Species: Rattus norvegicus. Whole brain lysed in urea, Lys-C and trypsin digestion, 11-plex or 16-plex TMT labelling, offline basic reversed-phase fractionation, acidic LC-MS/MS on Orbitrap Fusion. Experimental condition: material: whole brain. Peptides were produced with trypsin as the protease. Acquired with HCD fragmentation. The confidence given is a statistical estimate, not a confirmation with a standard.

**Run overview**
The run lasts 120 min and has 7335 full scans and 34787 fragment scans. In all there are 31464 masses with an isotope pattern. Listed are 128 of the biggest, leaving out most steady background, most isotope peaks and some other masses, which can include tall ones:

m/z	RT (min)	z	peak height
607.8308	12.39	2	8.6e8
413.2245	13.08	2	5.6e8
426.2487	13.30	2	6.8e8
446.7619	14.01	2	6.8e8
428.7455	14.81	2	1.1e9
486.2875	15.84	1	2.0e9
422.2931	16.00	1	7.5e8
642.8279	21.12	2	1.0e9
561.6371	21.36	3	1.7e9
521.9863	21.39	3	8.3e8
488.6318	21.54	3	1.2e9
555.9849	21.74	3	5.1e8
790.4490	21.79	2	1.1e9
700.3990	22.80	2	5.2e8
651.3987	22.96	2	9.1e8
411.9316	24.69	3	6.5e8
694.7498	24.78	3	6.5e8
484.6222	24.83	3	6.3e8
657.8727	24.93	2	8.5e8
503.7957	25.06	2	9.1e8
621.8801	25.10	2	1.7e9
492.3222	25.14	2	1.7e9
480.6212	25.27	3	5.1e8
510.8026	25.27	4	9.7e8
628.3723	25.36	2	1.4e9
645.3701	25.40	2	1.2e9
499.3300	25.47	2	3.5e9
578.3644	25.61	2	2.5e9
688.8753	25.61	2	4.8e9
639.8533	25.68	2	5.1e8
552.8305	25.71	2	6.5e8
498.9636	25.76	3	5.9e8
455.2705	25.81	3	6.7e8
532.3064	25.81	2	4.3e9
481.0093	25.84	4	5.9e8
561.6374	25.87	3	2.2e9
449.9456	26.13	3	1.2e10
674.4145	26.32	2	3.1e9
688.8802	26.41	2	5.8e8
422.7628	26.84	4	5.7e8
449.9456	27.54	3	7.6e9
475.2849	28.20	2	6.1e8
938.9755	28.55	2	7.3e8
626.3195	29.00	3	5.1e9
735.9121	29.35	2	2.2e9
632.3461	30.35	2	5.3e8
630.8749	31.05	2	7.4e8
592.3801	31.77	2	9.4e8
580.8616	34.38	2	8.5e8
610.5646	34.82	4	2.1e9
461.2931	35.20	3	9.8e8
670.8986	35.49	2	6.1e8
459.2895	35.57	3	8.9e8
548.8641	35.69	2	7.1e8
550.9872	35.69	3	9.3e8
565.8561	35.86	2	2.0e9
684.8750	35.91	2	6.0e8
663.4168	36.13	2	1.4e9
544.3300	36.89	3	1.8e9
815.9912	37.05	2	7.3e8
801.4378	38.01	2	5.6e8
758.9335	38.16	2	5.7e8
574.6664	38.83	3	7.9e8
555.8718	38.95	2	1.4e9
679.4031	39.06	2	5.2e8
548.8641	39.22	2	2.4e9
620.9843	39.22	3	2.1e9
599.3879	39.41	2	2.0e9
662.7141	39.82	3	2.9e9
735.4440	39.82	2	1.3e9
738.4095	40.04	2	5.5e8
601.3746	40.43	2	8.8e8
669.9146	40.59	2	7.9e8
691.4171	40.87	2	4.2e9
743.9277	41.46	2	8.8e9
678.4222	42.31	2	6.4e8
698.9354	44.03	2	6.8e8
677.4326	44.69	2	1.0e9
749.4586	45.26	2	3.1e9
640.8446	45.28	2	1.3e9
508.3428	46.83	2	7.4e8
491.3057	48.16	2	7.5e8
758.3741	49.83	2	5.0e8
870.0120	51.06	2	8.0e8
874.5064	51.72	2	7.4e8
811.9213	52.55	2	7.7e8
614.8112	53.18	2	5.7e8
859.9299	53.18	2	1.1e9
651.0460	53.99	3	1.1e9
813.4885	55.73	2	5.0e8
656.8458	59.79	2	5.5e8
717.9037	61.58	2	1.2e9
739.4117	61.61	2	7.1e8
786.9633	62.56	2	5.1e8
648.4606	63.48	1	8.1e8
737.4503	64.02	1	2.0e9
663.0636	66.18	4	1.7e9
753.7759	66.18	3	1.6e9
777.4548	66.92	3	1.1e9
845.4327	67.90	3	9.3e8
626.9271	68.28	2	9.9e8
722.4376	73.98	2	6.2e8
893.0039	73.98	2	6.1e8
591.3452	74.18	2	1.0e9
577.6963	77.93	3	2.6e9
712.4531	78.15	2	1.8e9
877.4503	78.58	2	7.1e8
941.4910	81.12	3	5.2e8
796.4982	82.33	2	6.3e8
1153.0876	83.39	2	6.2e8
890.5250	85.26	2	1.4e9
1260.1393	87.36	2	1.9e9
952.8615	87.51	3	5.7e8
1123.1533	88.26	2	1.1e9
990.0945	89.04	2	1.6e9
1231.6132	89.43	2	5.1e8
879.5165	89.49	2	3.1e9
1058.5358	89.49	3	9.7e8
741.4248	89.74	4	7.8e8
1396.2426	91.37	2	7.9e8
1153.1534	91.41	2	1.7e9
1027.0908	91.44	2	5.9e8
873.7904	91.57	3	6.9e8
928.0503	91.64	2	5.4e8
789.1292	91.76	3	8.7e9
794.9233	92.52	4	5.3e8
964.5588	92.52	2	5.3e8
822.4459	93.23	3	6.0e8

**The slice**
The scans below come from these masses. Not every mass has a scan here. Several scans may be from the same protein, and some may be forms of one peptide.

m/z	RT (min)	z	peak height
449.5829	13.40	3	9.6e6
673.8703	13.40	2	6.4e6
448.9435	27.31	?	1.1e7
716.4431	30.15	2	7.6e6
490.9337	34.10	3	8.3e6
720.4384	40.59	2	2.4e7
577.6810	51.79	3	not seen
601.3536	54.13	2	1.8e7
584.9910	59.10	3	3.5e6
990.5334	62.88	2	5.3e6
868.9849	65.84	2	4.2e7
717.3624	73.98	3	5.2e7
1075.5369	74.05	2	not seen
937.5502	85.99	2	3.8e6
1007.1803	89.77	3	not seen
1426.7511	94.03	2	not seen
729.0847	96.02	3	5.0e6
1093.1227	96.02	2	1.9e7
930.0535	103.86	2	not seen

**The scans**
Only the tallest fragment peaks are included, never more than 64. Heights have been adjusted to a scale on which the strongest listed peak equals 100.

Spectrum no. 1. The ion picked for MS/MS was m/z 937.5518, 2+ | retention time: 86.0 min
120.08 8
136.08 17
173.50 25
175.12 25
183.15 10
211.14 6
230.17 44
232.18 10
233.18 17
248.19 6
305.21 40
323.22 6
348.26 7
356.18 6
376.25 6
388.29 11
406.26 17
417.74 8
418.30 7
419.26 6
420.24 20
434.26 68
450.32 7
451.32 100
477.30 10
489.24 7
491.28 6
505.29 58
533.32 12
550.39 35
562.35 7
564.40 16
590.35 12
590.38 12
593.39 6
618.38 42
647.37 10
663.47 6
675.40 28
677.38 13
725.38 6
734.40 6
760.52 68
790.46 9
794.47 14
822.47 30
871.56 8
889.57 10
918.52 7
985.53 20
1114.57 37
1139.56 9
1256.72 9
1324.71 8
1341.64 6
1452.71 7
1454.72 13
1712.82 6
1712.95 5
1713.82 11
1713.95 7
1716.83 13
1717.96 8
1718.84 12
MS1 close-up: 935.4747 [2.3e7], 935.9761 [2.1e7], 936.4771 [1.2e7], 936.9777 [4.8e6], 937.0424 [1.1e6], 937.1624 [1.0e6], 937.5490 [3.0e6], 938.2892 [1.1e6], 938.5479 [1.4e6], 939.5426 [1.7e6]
Interpreted peaks: 451.32 is y(1) +K(+304.21), 550.39 is y(2) +V, 663.47 is y(3) +I, 760.52 is y(4) +P, 889.57 is y(5) +E, 1256.72 is y(8) +GFY, 434.26 is b(1) +(+304.21)-E, 505.29 is b(2) +A, 618.38 is b(3) +I, 675.40 is b(4) +G, 822.47 is b(5) +F, 985.53 is b(6) +Y, 1114.57 is b(7) +E, 1324.71 is b(9) +PI, 871.56 is y(5)-H2O, 406.26 is a(1), 477.30 is a(2), 590.38 is a(3), 794.47 is a(5), 183.15 is internal PI-CO, 211.14 is internal PI, 120.08 is immonium F, 136.08 is immonium Y, 305.21 is intact tag
Proposed sequence: (+304.21)-EAIGFYEPIVK(+304.21)
Assignment confidence: firm, 99%

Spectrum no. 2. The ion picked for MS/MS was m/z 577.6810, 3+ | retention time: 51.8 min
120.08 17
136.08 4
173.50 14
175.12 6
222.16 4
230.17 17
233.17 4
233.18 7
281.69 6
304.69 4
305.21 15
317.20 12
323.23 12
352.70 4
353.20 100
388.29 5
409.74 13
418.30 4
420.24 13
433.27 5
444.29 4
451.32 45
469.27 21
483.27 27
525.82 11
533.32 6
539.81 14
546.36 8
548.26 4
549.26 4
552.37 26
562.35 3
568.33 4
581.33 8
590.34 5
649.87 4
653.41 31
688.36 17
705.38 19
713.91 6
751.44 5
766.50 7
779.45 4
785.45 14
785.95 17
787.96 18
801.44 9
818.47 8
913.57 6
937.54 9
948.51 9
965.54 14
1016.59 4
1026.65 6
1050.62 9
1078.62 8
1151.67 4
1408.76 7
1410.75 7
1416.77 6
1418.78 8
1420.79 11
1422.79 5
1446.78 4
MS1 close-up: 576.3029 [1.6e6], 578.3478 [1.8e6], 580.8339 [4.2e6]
Interpreted peaks: 451.32 is y(1) +K(+304.21), 552.37 is y(2) +T, 653.41 is y(3) +T, 766.50 is y(4) +L, 913.57 is y(5) +F, 1026.65 is y(6) +I, 705.38 is b(3) +(+304.21)-RED, 353.20 is b(3)^2+, 818.47 is b(4) +I, 409.74 is b(4)^2+, 965.54 is b(5) +F, 483.27 is b(5)^2+, 1078.62 is b(6) +L, 539.81 is b(6)^2+, 590.34 is b(7)^2+ +T, 688.36 is b(3)-NH3, 801.44 is b(4)-NH3, 948.51 is b(5)-NH3, 581.33 is b(7)-H2O^2+, 937.54 is a(5), 1050.62 is a(6), 120.08 is immonium F, 305.21 is intact tag
Proposed sequence: (+304.21)-REDIFLTTK(+304.21)
Assignment confidence: tentative, 50%
Not ruled out: (+304.21)-REDIFITTK(+304.21) (tentative, 50%)
Mass alone cannot separate the I and L versions.

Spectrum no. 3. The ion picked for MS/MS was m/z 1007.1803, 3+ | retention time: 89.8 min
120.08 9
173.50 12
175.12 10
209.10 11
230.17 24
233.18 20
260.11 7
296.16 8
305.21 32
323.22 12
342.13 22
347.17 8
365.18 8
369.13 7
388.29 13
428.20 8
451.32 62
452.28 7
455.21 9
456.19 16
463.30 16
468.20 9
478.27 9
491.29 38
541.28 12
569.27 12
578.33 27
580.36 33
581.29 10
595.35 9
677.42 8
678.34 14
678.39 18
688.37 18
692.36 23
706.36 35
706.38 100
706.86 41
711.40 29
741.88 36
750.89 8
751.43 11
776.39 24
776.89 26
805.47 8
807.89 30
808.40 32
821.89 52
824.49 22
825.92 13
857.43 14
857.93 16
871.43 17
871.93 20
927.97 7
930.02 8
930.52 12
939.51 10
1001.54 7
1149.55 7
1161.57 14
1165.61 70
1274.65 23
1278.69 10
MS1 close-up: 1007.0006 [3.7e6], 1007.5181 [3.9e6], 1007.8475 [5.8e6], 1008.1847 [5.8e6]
Interpreted peaks: 451.32 is y(1) +K(+304.21), 580.36 is y(2) +E, 711.40 is y(3) +M, 824.49 is y(4) +I, 939.51 is y(5) +D, 1165.61 is y(7) +PE, 1278.69 is y(8) +I, 491.29 is b(1) +(+304.21)-W, 578.33 is b(2) +S, 706.38 is b(3) +Q, 1001.54 is b(6) +PPT, 1161.57 is b(7) +C(+57.02), 1274.65 is b(8) +L, 706.36 is b(9)^2+ +H, 741.88 is b(10)^2+ +A, 821.89 is b(11)^2+ +C(+57.02), 871.43 is b(12)^2+ +V, 927.97 is b(13)^2+ +I, 688.37 is b(3)-H2O, 463.30 is a(1), 678.39 is a(3), 209.10 is internal HA, 296.16 is internal PPT, 342.13 is internal PED, 369.13 is internal HAC(+57.02), 455.21 is internal IPED, 456.19 is internal PPTC(+57.02), 468.20 is internal HAC(+57.02)V, 569.27 is internal PPTC(+57.02)L, 305.21 is intact tag, 706.86 is b(9)^2+ iso1, 871.93 is b(12)^2+ iso1
Proposed sequence: (+304.21)-WSQPPTC(+57.02)LHAC(+57.02)VIPEDIMEK(+304.21)
Assignment confidence: firm, 99%

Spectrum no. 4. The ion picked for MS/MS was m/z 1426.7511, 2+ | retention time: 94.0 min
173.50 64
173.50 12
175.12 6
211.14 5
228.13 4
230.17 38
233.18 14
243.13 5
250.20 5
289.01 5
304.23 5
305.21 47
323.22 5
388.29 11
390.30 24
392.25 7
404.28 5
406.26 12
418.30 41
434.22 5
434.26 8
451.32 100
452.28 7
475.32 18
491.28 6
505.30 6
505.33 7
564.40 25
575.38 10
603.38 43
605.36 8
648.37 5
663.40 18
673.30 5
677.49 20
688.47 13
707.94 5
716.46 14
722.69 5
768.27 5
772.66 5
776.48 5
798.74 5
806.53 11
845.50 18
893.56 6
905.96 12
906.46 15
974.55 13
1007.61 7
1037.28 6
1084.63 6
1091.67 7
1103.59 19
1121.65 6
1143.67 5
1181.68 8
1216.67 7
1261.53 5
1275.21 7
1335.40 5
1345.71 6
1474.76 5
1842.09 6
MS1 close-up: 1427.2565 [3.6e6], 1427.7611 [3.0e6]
Interpreted peaks: 451.32 is y(1) +K(+304.21), 564.40 is y(2) +L, 677.49 is y(3) +L, 806.53 is y(4) +E, 893.56 is y(5) +S, 1007.61 is y(6) +N, 1121.65 is y(7) +N, 418.30 is b(1) +(+304.21)-L, 475.32 is b(2) +G, 603.38 is b(3) +Q, 716.46 is b(4) +L, 845.50 is b(5) +E, 974.55 is b(6) +E, 1103.59 is b(7) +E, 1216.67 is b(8) +L, 1345.71 is b(9) +E, 1474.76 is b(10) +E, 390.30 is a(1), 575.38 is a(3), 688.47 is a(4), 243.13 is internal LE, 305.21 is intact tag
Proposed sequence: (+304.21)-LGQLEEELEEEQNNSELLK(+304.21)
Assignment confidence: firm, 99%

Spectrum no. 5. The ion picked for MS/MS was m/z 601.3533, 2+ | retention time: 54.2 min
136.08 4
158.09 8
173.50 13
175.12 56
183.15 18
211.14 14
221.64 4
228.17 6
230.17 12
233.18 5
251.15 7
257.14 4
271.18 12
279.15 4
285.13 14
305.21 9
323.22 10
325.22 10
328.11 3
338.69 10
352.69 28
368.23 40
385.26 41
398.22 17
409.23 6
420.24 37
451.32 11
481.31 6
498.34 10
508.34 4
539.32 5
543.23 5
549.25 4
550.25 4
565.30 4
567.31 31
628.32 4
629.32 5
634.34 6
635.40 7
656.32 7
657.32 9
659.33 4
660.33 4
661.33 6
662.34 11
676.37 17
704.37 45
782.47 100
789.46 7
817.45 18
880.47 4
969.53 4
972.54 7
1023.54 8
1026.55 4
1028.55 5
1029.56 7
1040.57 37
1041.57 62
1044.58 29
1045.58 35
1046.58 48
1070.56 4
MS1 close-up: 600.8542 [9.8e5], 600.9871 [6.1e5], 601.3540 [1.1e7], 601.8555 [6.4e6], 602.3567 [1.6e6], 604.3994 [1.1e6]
Interpreted peaks: 175.12 is y(1) +R, 385.26 is y(3) +PL, 498.34 is y(4) +L, 635.40 is y(5) +H, 782.47 is y(6) +F, 420.24 is b(1) +(+304.21)-D, 567.31 is b(2) +F, 704.37 is b(3) +H, 817.45 is b(4) +L, 409.23 is b(4)^2+, 158.09 is y(1)-NH3, 271.18 is y(2)-NH3, 368.23 is y(3)-NH3, 481.31 is y(4)-NH3, 539.32 is a(2), 676.37 is a(3), 789.46 is a(4), 183.15 is internal LP-CO, 211.14 is internal LP, 251.15 is internal HL, 257.14 is internal FH-CO, 285.13 is internal FH, 398.22 is internal FHL, 305.21 is intact tag
Proposed sequence: (+304.21)-DFHLPLR
Assignment confidence: good, 95%

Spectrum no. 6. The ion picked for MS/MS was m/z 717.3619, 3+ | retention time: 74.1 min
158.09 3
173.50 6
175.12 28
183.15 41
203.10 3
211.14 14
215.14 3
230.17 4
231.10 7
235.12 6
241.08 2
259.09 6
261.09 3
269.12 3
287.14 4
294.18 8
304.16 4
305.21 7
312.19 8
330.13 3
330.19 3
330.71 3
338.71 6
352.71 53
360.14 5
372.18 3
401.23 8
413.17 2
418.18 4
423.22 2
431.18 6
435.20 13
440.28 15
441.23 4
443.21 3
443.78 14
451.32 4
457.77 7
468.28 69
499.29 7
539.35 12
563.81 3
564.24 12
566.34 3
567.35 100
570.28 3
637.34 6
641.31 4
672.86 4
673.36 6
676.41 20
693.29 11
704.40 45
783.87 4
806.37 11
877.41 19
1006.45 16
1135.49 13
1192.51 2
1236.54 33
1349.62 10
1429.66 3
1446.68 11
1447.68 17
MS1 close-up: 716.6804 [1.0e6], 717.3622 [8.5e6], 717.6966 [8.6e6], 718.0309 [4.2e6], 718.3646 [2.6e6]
Interpreted peaks: 175.12 is y(1) +R, 304.16 is y(2) +E, 435.20 is y(3) +M, 564.24 is y(4) +E, 693.29 is y(5) +E, 806.37 is y(6) +I, 877.41 is y(7) +A, 1006.45 is y(8) +E, 1135.49 is y(9) +E, 1236.54 is y(10) +T, 1349.62 is y(11) +L, 1446.68 is y(12) +P, 468.28 is b(1) +(+304.21)-Y, 567.35 is b(2) +V, 704.40 is b(3) +H, 352.71 is b(3)^2+, 401.23 is b(4)^2+ +P, 457.77 is b(5)^2+ +L, 637.34 is b(8)^2+ +TEE, 672.86 is b(9)^2+ +A, 158.09 is y(1)-NH3, 287.14 is y(2)-NH3, 418.18 is y(3)-NH3, 499.29 is b(6)-H2O^2+, 563.81 is b(7)-H2O^2+, 440.28 is a(1), 539.35 is a(2), 676.41 is a(3), 183.15 is internal PL-CO, 203.10 is internal TE-CO, 211.14 is internal PL, 215.14 is internal LT, 231.10 is internal TE, 235.12 is internal HP, 241.08 is internal EE-H2O, 259.09 is internal EE, 261.09 is internal EM, 294.18 is internal PLT-H2O, 312.19 is internal PLT, 330.13 is internal EEA, 360.14 is internal TEE, 372.18 is internal IEE, 431.18 is internal TEEA, 441.23 is internal PLTE, 443.21 is internal EEAI, 570.28 is internal PLTEE, 641.31 is internal PLTEEA, 305.21 is intact tag, 673.36 is b(9)^2+ iso1, 1447.68 is y(12) iso1
Proposed sequence: (+304.21)-YVHPLTEEAIEEMER
Assignment confidence: firm, 99%

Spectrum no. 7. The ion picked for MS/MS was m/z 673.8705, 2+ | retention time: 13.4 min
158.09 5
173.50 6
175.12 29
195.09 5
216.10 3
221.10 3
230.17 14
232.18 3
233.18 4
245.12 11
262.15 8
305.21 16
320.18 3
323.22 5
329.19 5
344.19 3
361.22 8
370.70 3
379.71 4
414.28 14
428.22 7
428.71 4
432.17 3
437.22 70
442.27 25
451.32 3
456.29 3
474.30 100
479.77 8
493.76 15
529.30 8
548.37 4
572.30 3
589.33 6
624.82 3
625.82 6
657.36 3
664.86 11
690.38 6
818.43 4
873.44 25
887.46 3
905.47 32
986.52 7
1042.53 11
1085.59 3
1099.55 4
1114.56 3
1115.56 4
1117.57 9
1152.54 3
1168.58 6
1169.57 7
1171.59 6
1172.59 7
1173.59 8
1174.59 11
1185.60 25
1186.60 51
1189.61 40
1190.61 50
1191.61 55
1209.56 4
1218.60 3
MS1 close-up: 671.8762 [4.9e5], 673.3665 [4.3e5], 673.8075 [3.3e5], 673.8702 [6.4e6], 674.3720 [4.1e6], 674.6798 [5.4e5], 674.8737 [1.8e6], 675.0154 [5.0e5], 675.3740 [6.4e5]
Interpreted peaks: 175.12 is y(1) +R, 262.15 is y(2) +S, 361.22 is y(3) +V, 474.30 is y(4) +L, 589.33 is y(5) +D, 690.38 is y(6) +T, 818.43 is y(7) +Q, 905.47 is y(8) +S, 442.27 is b(1) +(+304.21)-H, 529.30 is b(2) +S, 657.36 is b(3) +Q, 379.71 is b(4)^2+ +T, 873.44 is b(5) +D, 437.22 is b(5)^2+, 986.52 is b(6) +L, 493.76 is b(6)^2+, 1085.59 is b(7) +V, 158.09 is y(1)-NH3, 245.12 is y(2)-NH3, 344.19 is y(3)-NH3, 456.29 is y(4)-H2O, 572.30 is y(5)-NH3, 887.46 is y(8)-H2O, 370.70 is b(4)-H2O^2+, 428.22 is b(5)-H2O^2+, 428.71 is b(5)-NH3^2+, 414.28 is a(1), 664.86 is precursor-H2O^2+, 216.10 is internal SQ, 432.17 is internal SQTD, 305.21 is intact tag
Proposed sequence: (+304.21)-HSQTDLVSR
Assignment confidence: firm, 99%

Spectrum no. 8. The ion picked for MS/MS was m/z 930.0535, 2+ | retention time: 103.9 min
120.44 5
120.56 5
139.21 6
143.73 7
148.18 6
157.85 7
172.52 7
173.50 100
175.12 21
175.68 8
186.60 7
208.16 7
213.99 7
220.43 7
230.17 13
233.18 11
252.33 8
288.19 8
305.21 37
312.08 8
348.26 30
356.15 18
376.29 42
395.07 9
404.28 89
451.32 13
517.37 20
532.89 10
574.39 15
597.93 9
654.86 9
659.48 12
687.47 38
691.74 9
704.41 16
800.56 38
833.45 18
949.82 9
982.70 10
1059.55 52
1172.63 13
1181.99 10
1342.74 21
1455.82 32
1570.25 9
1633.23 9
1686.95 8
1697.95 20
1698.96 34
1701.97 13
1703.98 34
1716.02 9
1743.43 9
Interpreted peaks: 175.12 is y(1) +R, 704.41 is y(6), 833.45 is y(7) +E, 1059.55 is y(9) +PE, 1172.63 is y(10) +L, 1342.74 is y(12) +GL, 1455.82 is y(13) +L, 404.28 is b(1) +(+304.21)-V, 517.37 is b(2) +L, 574.39 is b(3) +G, 687.47 is b(4) +L, 800.56 is b(5) +L, 376.29 is a(1), 659.48 is a(4), 356.15 is internal PEE, 305.21 is intact tag
Proposed sequence: (+304.21)-VLGLLPEEITAMLR
Assignment confidence: firm, 99%

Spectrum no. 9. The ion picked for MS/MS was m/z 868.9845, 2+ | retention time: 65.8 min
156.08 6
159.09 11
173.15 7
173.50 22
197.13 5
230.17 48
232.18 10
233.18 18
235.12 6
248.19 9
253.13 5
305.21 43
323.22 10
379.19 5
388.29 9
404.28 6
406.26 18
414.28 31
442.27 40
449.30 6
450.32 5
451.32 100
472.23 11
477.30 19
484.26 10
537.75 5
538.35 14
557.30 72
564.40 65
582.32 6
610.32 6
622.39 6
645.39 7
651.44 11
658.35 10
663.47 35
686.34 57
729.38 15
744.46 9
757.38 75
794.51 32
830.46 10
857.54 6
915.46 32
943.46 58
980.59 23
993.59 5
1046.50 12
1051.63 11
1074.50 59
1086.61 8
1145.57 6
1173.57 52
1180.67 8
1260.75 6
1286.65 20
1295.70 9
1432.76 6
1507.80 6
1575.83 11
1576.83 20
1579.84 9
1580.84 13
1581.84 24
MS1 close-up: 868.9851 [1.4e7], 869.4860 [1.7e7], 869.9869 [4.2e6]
Interpreted peaks: 451.32 is y(1) +K(+304.21), 564.40 is y(2) +L, 663.47 is y(3) +V, 794.51 is y(4) +M, 980.59 is y(5) +W, 1051.63 is y(6) +A, 1180.67 is y(7) +E, 1295.70 is y(8) +D, 442.27 is b(1) +(+304.21)-H, 557.30 is b(2) +D, 686.34 is b(3) +E, 757.38 is b(4) +A, 379.19 is b(4)^2+, 943.46 is b(5) +W, 472.23 is b(5)^2+, 1074.50 is b(6) +M, 537.75 is b(6)^2+, 1173.57 is b(7) +V, 1286.65 is b(8) +L, 582.32 is y(7)-NH3^2+, 414.28 is a(1), 658.35 is a(3), 729.38 is a(4), 915.46 is a(5), 1046.50 is a(6), 1145.57 is a(7), 159.09 is immonium W, 305.21 is intact tag
Proposed sequence: (+304.21)-HDEAWMVLK(+304.21)
Assignment confidence: firm, 99%

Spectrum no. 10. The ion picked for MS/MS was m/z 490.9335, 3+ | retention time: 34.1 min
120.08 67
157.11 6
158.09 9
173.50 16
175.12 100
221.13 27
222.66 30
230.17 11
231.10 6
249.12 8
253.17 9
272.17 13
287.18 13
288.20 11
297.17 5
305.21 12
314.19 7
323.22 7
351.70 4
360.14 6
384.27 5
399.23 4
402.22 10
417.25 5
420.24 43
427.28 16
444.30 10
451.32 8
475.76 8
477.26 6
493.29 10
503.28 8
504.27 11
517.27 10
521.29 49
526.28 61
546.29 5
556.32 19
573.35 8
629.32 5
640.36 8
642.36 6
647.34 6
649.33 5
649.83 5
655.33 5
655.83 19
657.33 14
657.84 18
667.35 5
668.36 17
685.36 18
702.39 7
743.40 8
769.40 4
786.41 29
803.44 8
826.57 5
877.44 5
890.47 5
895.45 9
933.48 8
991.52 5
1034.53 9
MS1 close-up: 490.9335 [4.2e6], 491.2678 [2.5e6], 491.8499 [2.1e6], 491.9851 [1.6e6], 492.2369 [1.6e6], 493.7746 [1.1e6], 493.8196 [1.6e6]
Interpreted peaks: 175.12 is y(1) +R, 444.30 is y(3) +LR, 222.66 is y(3)^2+, 573.35 is y(4) +E, 287.18 is y(4)^2+, 702.39 is y(5) +E, 351.70 is y(5)^2+, 803.44 is y(6) +T, 402.22 is y(6)^2+, 475.76 is y(7)^2+ +F, 526.28 is y(8)^2+ +T, 420.24 is b(1) +(+304.21)-D, 521.29 is b(2) +T, 668.36 is b(3) +F, 769.40 is b(4) +T, 157.11 is y(1)-H2O, 158.09 is y(1)-NH3, 314.19 is y(2)-NH3, 427.28 is y(3)-NH3, 556.32 is y(4)-NH3, 685.36 is y(5)-NH3, 786.41 is y(6)-NH3, 933.48 is y(7)-NH3, 1034.53 is y(8)-NH3, 517.27 is y(8)-H2O^2+, 503.28 is b(2)-H2O, 493.29 is a(2), 640.36 is a(3), 221.13 is internal TF-CO, 231.10 is internal TE, 249.12 is internal TF, 360.14 is internal TEE, 399.23 is internal ELR, 120.08 is immonium F, 305.21 is intact tag
Proposed sequence: (+304.21)-DTFTEELRR
Assignment confidence: firm, 99%

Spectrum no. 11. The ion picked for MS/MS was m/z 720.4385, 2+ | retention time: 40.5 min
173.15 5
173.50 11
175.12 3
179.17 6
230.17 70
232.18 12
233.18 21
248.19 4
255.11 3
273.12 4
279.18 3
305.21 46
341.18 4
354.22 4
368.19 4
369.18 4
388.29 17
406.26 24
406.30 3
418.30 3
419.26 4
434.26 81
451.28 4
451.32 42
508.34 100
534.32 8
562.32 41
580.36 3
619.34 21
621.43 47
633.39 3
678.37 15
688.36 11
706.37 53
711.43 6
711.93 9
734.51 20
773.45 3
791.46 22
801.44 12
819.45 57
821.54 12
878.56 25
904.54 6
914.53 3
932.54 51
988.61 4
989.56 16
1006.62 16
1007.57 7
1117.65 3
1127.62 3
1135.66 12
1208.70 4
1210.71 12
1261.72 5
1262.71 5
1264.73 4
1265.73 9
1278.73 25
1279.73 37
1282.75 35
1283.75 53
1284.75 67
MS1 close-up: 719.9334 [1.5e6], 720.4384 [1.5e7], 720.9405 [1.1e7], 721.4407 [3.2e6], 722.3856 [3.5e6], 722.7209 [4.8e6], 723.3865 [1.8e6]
Interpreted peaks: 451.32 is y(1) +K(+304.21), 508.34 is y(2) +G, 621.43 is y(3) +L, 734.51 is y(4) +L, 821.54 is y(5) +S, 878.56 is y(6) +G, 1006.62 is y(7) +Q, 434.26 is b(1) +(+304.21)-E, 562.32 is b(2) +Q, 619.34 is b(3) +G, 706.37 is b(4) +S, 819.45 is b(5) +L, 932.54 is b(6) +L, 989.56 is b(7) +G, 988.61 is y(7)-H2O, 688.36 is b(4)-H2O, 801.44 is b(5)-H2O, 914.53 is b(6)-H2O, 406.26 is a(1), 534.32 is a(2), 678.37 is a(4), 791.46 is a(5), 904.54 is a(6), 711.43 is precursor-H2O^2+, 711.93 is precursor-NH3^2+, 255.11 is internal QGS-H2O, 273.12 is internal QGS, 305.21 is intact tag
Proposed sequence: (+304.21)-EQGSLLGK(+304.21)
Assignment confidence: firm, 99%

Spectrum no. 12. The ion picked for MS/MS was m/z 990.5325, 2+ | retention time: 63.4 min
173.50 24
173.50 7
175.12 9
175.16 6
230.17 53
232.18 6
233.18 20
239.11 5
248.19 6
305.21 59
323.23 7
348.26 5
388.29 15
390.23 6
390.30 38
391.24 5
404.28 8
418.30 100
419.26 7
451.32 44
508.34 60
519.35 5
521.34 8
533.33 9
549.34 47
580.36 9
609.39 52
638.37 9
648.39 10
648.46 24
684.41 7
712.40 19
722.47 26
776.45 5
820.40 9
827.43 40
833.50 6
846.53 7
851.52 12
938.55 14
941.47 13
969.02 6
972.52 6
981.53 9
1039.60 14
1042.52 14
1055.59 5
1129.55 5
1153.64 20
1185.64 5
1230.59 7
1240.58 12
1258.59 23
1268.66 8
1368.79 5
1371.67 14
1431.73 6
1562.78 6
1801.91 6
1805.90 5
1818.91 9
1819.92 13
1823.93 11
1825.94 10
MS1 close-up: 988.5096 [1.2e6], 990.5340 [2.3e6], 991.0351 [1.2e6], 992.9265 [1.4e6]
Interpreted peaks: 451.32 is y(1) +K(+304.21), 508.34 is y(2) +G, 609.39 is y(3) +T, 722.47 is y(4) +I, 851.52 is y(5) +E, 938.55 is y(6) +S, 1039.60 is y(7) +T, 1153.64 is y(8) +N, 1268.66 is y(9) +D, 1431.73 is y(10) +Y, 1562.78 is y(11) +M, 418.30 is b(1) +(+304.21)-L, 549.34 is b(2) +M, 712.40 is b(3) +Y, 827.43 is b(4) +D, 941.47 is b(5) +N, 1042.52 is b(6) +T, 1129.55 is b(7) +S, 1258.59 is b(8) +E, 1371.67 is b(9) +I, 833.50 is y(5)-H2O, 1240.58 is b(8)-H2O, 390.30 is a(1), 521.34 is a(2), 684.41 is a(3), 1230.59 is a(8), 981.53 is precursor-H2O^2+, 305.21 is intact tag
Proposed sequence: (+304.21)-LMYDNTSEITGK(+304.21)
Assignment confidence: firm, 99%

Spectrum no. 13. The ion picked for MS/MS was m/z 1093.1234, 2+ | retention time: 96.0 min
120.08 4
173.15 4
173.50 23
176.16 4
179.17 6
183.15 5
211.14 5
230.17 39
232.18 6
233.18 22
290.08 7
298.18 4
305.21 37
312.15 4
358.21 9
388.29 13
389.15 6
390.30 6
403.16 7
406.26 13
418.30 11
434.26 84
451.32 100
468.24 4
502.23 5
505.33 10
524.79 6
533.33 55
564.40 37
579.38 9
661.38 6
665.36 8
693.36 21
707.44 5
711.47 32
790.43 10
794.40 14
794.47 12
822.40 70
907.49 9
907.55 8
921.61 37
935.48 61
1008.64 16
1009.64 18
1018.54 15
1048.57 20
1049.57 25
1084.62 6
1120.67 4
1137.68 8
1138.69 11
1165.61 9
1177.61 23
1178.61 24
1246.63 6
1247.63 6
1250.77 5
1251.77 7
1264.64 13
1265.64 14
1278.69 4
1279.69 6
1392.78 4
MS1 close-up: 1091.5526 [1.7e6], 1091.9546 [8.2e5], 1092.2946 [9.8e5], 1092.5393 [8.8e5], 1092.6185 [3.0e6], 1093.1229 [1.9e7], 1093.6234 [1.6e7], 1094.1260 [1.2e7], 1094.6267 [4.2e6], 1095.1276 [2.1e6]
Interpreted peaks: 451.32 is y(1) +K(+304.21), 579.38 is y(2) +Q, 707.44 is y(3) +Q, 794.47 is y(4) +S, 907.55 is y(5) +L, 418.30 is b(1) +(+304.21)-L, 533.33 is b(2) +D, 661.38 is b(3) +Q, 790.43 is b(4) +E, 1018.54 is b(6) +LD, 1165.61 is b(7) +F, 1278.69 is b(8) +I, 390.30 is a(1), 505.33 is a(2), 120.08 is immonium F, 305.21 is intact tag
Proposed sequence: (+304.21)-LDQELDFILSQQK(+304.21)
Assignment confidence: firm, 99%

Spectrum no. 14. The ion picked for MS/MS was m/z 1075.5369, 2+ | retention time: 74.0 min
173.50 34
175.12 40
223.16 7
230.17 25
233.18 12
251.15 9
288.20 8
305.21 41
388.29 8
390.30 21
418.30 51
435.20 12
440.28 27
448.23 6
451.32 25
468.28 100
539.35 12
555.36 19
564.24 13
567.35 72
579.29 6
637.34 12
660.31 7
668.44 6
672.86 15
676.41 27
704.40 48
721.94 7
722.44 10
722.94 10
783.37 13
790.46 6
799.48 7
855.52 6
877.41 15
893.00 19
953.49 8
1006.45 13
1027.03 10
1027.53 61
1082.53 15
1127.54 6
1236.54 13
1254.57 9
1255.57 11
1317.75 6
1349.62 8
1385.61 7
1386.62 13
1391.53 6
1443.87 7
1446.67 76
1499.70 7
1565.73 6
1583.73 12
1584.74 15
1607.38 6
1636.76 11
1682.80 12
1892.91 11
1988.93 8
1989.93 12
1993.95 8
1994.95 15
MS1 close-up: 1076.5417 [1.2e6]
Same neutral mass as scan 6, in a different charge state and at about the same time. Recurring here: that scan's y(1), y(3), y(4), y(7), y(8), y(10), y(11) and y(12).
Interpreted peaks: 175.12 is y(1) +R, 435.20 is y(3) +ME, 564.24 is y(4) +E, 877.41 is y(7) +AIE, 1006.45 is y(8) +E, 1236.54 is y(10) +TE, 1349.62 is y(11) +L, 1446.67 is y(12) +P, 1583.73 is y(13) +H, 1682.80 is y(14) +V, 468.28 is b(1) +(+304.21)-Y, 567.35 is b(2) +V, 704.40 is b(3) +H, 637.34 is b(8)^2+, 672.86 is b(9)^2+ +A, 1565.73 is y(13)-H2O, 783.37 is y(13)-H2O^2+, 440.28 is a(1), 539.35 is a(2), 676.41 is a(3), 305.21 is intact tag, 1584.74 is y(13) iso1
Proposed sequence: (+304.21)-YVHPLTEEAIEEMER
Assignment confidence: firm, 99%

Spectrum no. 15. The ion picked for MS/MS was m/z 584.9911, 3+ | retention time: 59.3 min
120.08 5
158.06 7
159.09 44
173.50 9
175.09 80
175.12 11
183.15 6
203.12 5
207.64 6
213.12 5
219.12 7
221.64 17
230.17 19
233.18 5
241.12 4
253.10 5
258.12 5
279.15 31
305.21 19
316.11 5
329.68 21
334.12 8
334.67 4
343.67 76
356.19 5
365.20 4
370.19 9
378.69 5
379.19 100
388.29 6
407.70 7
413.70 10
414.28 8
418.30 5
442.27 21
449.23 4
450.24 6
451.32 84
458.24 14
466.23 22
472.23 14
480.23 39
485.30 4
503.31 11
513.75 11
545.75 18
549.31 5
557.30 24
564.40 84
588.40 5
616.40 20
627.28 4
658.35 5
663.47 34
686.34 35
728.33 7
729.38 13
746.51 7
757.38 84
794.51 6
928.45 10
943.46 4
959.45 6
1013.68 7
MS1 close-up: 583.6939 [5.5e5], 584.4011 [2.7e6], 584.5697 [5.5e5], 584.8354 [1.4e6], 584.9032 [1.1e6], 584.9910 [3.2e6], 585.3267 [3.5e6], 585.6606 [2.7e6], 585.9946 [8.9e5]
Compared with scan 9, this peptide measures about 16.00 Da heavier. Shared peaks include scan 9's b(3), b(4), b(4)^2+, b(5), b(5)^2+, y(1), y(2) and y(3). Moved by the same mass, divided by the ion's charge: scan 9's b(6)^2+ to 545.75.
Interpreted peaks: 451.32 is y(1) +K(+304.21), 564.40 is y(2) +L, 663.47 is y(3) +V, 442.27 is b(1) +(+304.21)-H, 221.64 is b(1)^2+, 557.30 is b(2) +D, 279.15 is b(2)^2+, 686.34 is b(3) +E, 343.67 is b(3)^2+, 757.38 is b(4) +A, 379.19 is b(4)^2+, 943.46 is b(5) +W, 472.23 is b(5)^2+, 545.75 is b(6)^2+ +M(+15.99), 746.51 is y(4)-CH4SO, 334.67 is b(3)-H2O^2+, 370.19 is b(4)-H2O^2+, 414.28 is a(1), 658.35 is a(3), 729.38 is a(4), 258.12 is internal AW, 316.11 is internal DEA, 334.12 is internal WM(+15.99), 159.09 is immonium W, 305.21 is intact tag
Proposed sequence: (+304.21)-HDEAWM(+15.99)VLK(+304.21)
Assignment confidence: good, 95%
Not ruled out: (+304.21)-HDEAW(+15.99)MVLK(+304.21) (speculative, 5%)
The fragments leave the site open.

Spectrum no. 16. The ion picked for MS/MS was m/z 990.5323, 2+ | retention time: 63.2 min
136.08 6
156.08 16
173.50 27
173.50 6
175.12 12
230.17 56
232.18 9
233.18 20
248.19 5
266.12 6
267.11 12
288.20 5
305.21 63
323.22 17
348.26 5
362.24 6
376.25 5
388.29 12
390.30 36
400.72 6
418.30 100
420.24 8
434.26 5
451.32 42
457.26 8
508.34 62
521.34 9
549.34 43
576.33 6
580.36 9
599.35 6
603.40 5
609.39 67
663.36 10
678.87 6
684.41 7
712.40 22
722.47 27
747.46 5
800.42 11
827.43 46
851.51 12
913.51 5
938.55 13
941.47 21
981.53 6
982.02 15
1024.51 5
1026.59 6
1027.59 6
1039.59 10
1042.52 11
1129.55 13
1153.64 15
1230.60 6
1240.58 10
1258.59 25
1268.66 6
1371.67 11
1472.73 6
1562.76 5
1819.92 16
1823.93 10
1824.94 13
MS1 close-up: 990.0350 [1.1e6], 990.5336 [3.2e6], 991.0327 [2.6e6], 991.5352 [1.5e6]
The same precursor as scan 12 and at about the same time. Shared peaks include that scan's y(3), y(4), y(5), y(6), y(7), y(8), y(9) and y(11).
Interpreted peaks: 451.32 is y(1) +K(+304.21), 508.34 is y(2) +G, 609.39 is y(3) +T, 722.47 is y(4) +I, 851.51 is y(5) +E, 938.55 is y(6) +S, 1039.59 is y(7) +T, 1153.64 is y(8) +N, 1268.66 is y(9) +D, 1562.76 is y(11) +MY, 418.30 is b(1) +(+304.21)-L, 549.34 is b(2) +M, 712.40 is b(3) +Y, 827.43 is b(4) +D, 941.47 is b(5) +N, 1042.52 is b(6) +T, 1129.55 is b(7) +S, 1258.59 is b(8) +E, 1371.67 is b(9) +I, 1472.73 is b(10) +T, 1024.51 is b(6)-H2O, 1240.58 is b(8)-H2O, 390.30 is a(1), 521.34 is a(2), 684.41 is a(3), 1230.60 is a(8), 981.53 is precursor-H2O^2+, 982.02 is precursor-NH3^2+, 136.08 is immonium Y, 305.21 is intact tag
Proposed sequence: (+304.21)-LMYDNTSEITGK(+304.21)
Assignment confidence: firm, 99%

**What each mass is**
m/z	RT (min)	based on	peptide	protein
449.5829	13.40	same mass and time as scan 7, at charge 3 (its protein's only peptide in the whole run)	(+304.21)-HSQTDLVSR	Tp53i11 (rests on one peptide)
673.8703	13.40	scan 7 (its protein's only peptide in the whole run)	(+304.21)-HSQTDLVSR	Tp53i11 (rests on one peptide)
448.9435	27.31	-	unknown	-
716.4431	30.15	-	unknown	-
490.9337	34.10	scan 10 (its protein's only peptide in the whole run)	(+304.21)-DTFTEELRR	Ncbp2as2 (rests on one peptide)
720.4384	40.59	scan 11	(+304.21)-EQGSLLGK(+304.21)	Cad
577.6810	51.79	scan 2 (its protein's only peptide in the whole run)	(+304.21)-REDIFLTTK(+304.21) (I or L uncertain)	Akr1c3l1 (rests on one peptide)
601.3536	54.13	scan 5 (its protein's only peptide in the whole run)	(+304.21)-DFHLPLR	Cpm (rests on one peptide)
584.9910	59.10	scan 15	(+304.21)-HDEAWM(+15.99)VLK(+304.21) (site uncertain)	Sv2a
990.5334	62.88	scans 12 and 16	(+304.21)-LMYDNTSEITGK(+304.21)	Ubr1
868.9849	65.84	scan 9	(+304.21)-HDEAWMVLK(+304.21)	Sv2a
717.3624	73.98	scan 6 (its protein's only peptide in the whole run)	(+304.21)-YVHPLTEEAIEEMER	Fech (rests on one peptide)
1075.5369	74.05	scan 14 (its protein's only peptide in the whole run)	(+304.21)-YVHPLTEEAIEEMER	Fech (rests on one peptide)
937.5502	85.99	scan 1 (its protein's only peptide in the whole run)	(+304.21)-EAIGFYEPIVK(+304.21)	Ift70b (or a close relative) (rests on one peptide)
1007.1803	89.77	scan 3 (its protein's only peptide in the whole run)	(+304.21)-WSQPPTC(+57.02)LHAC(+57.02)VIPEDIMEK(+304.21)	Cfh (rests on one peptide)
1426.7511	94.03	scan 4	(+304.21)-LGQLEEELEEEQNNSELLK(+304.21)	Myh14
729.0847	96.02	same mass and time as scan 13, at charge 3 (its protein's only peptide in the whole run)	(+304.21)-LDQELDFILSQQK(+304.21)	Nup62 (rests on one peptide)
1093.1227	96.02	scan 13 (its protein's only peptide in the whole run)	(+304.21)-LDQELDFILSQQK(+304.21)	Nup62 (rests on one peptide)
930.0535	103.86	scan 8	(+304.21)-VLGLLPEEITAMLR	Myh14

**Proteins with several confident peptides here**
- Scans 4 and 8: 2 peptides of Myosin heavy chain 14 (Myh14, A0A8I6A9A3). These scans cover residues 358-371 and 1800-1818 of its 2041 residues.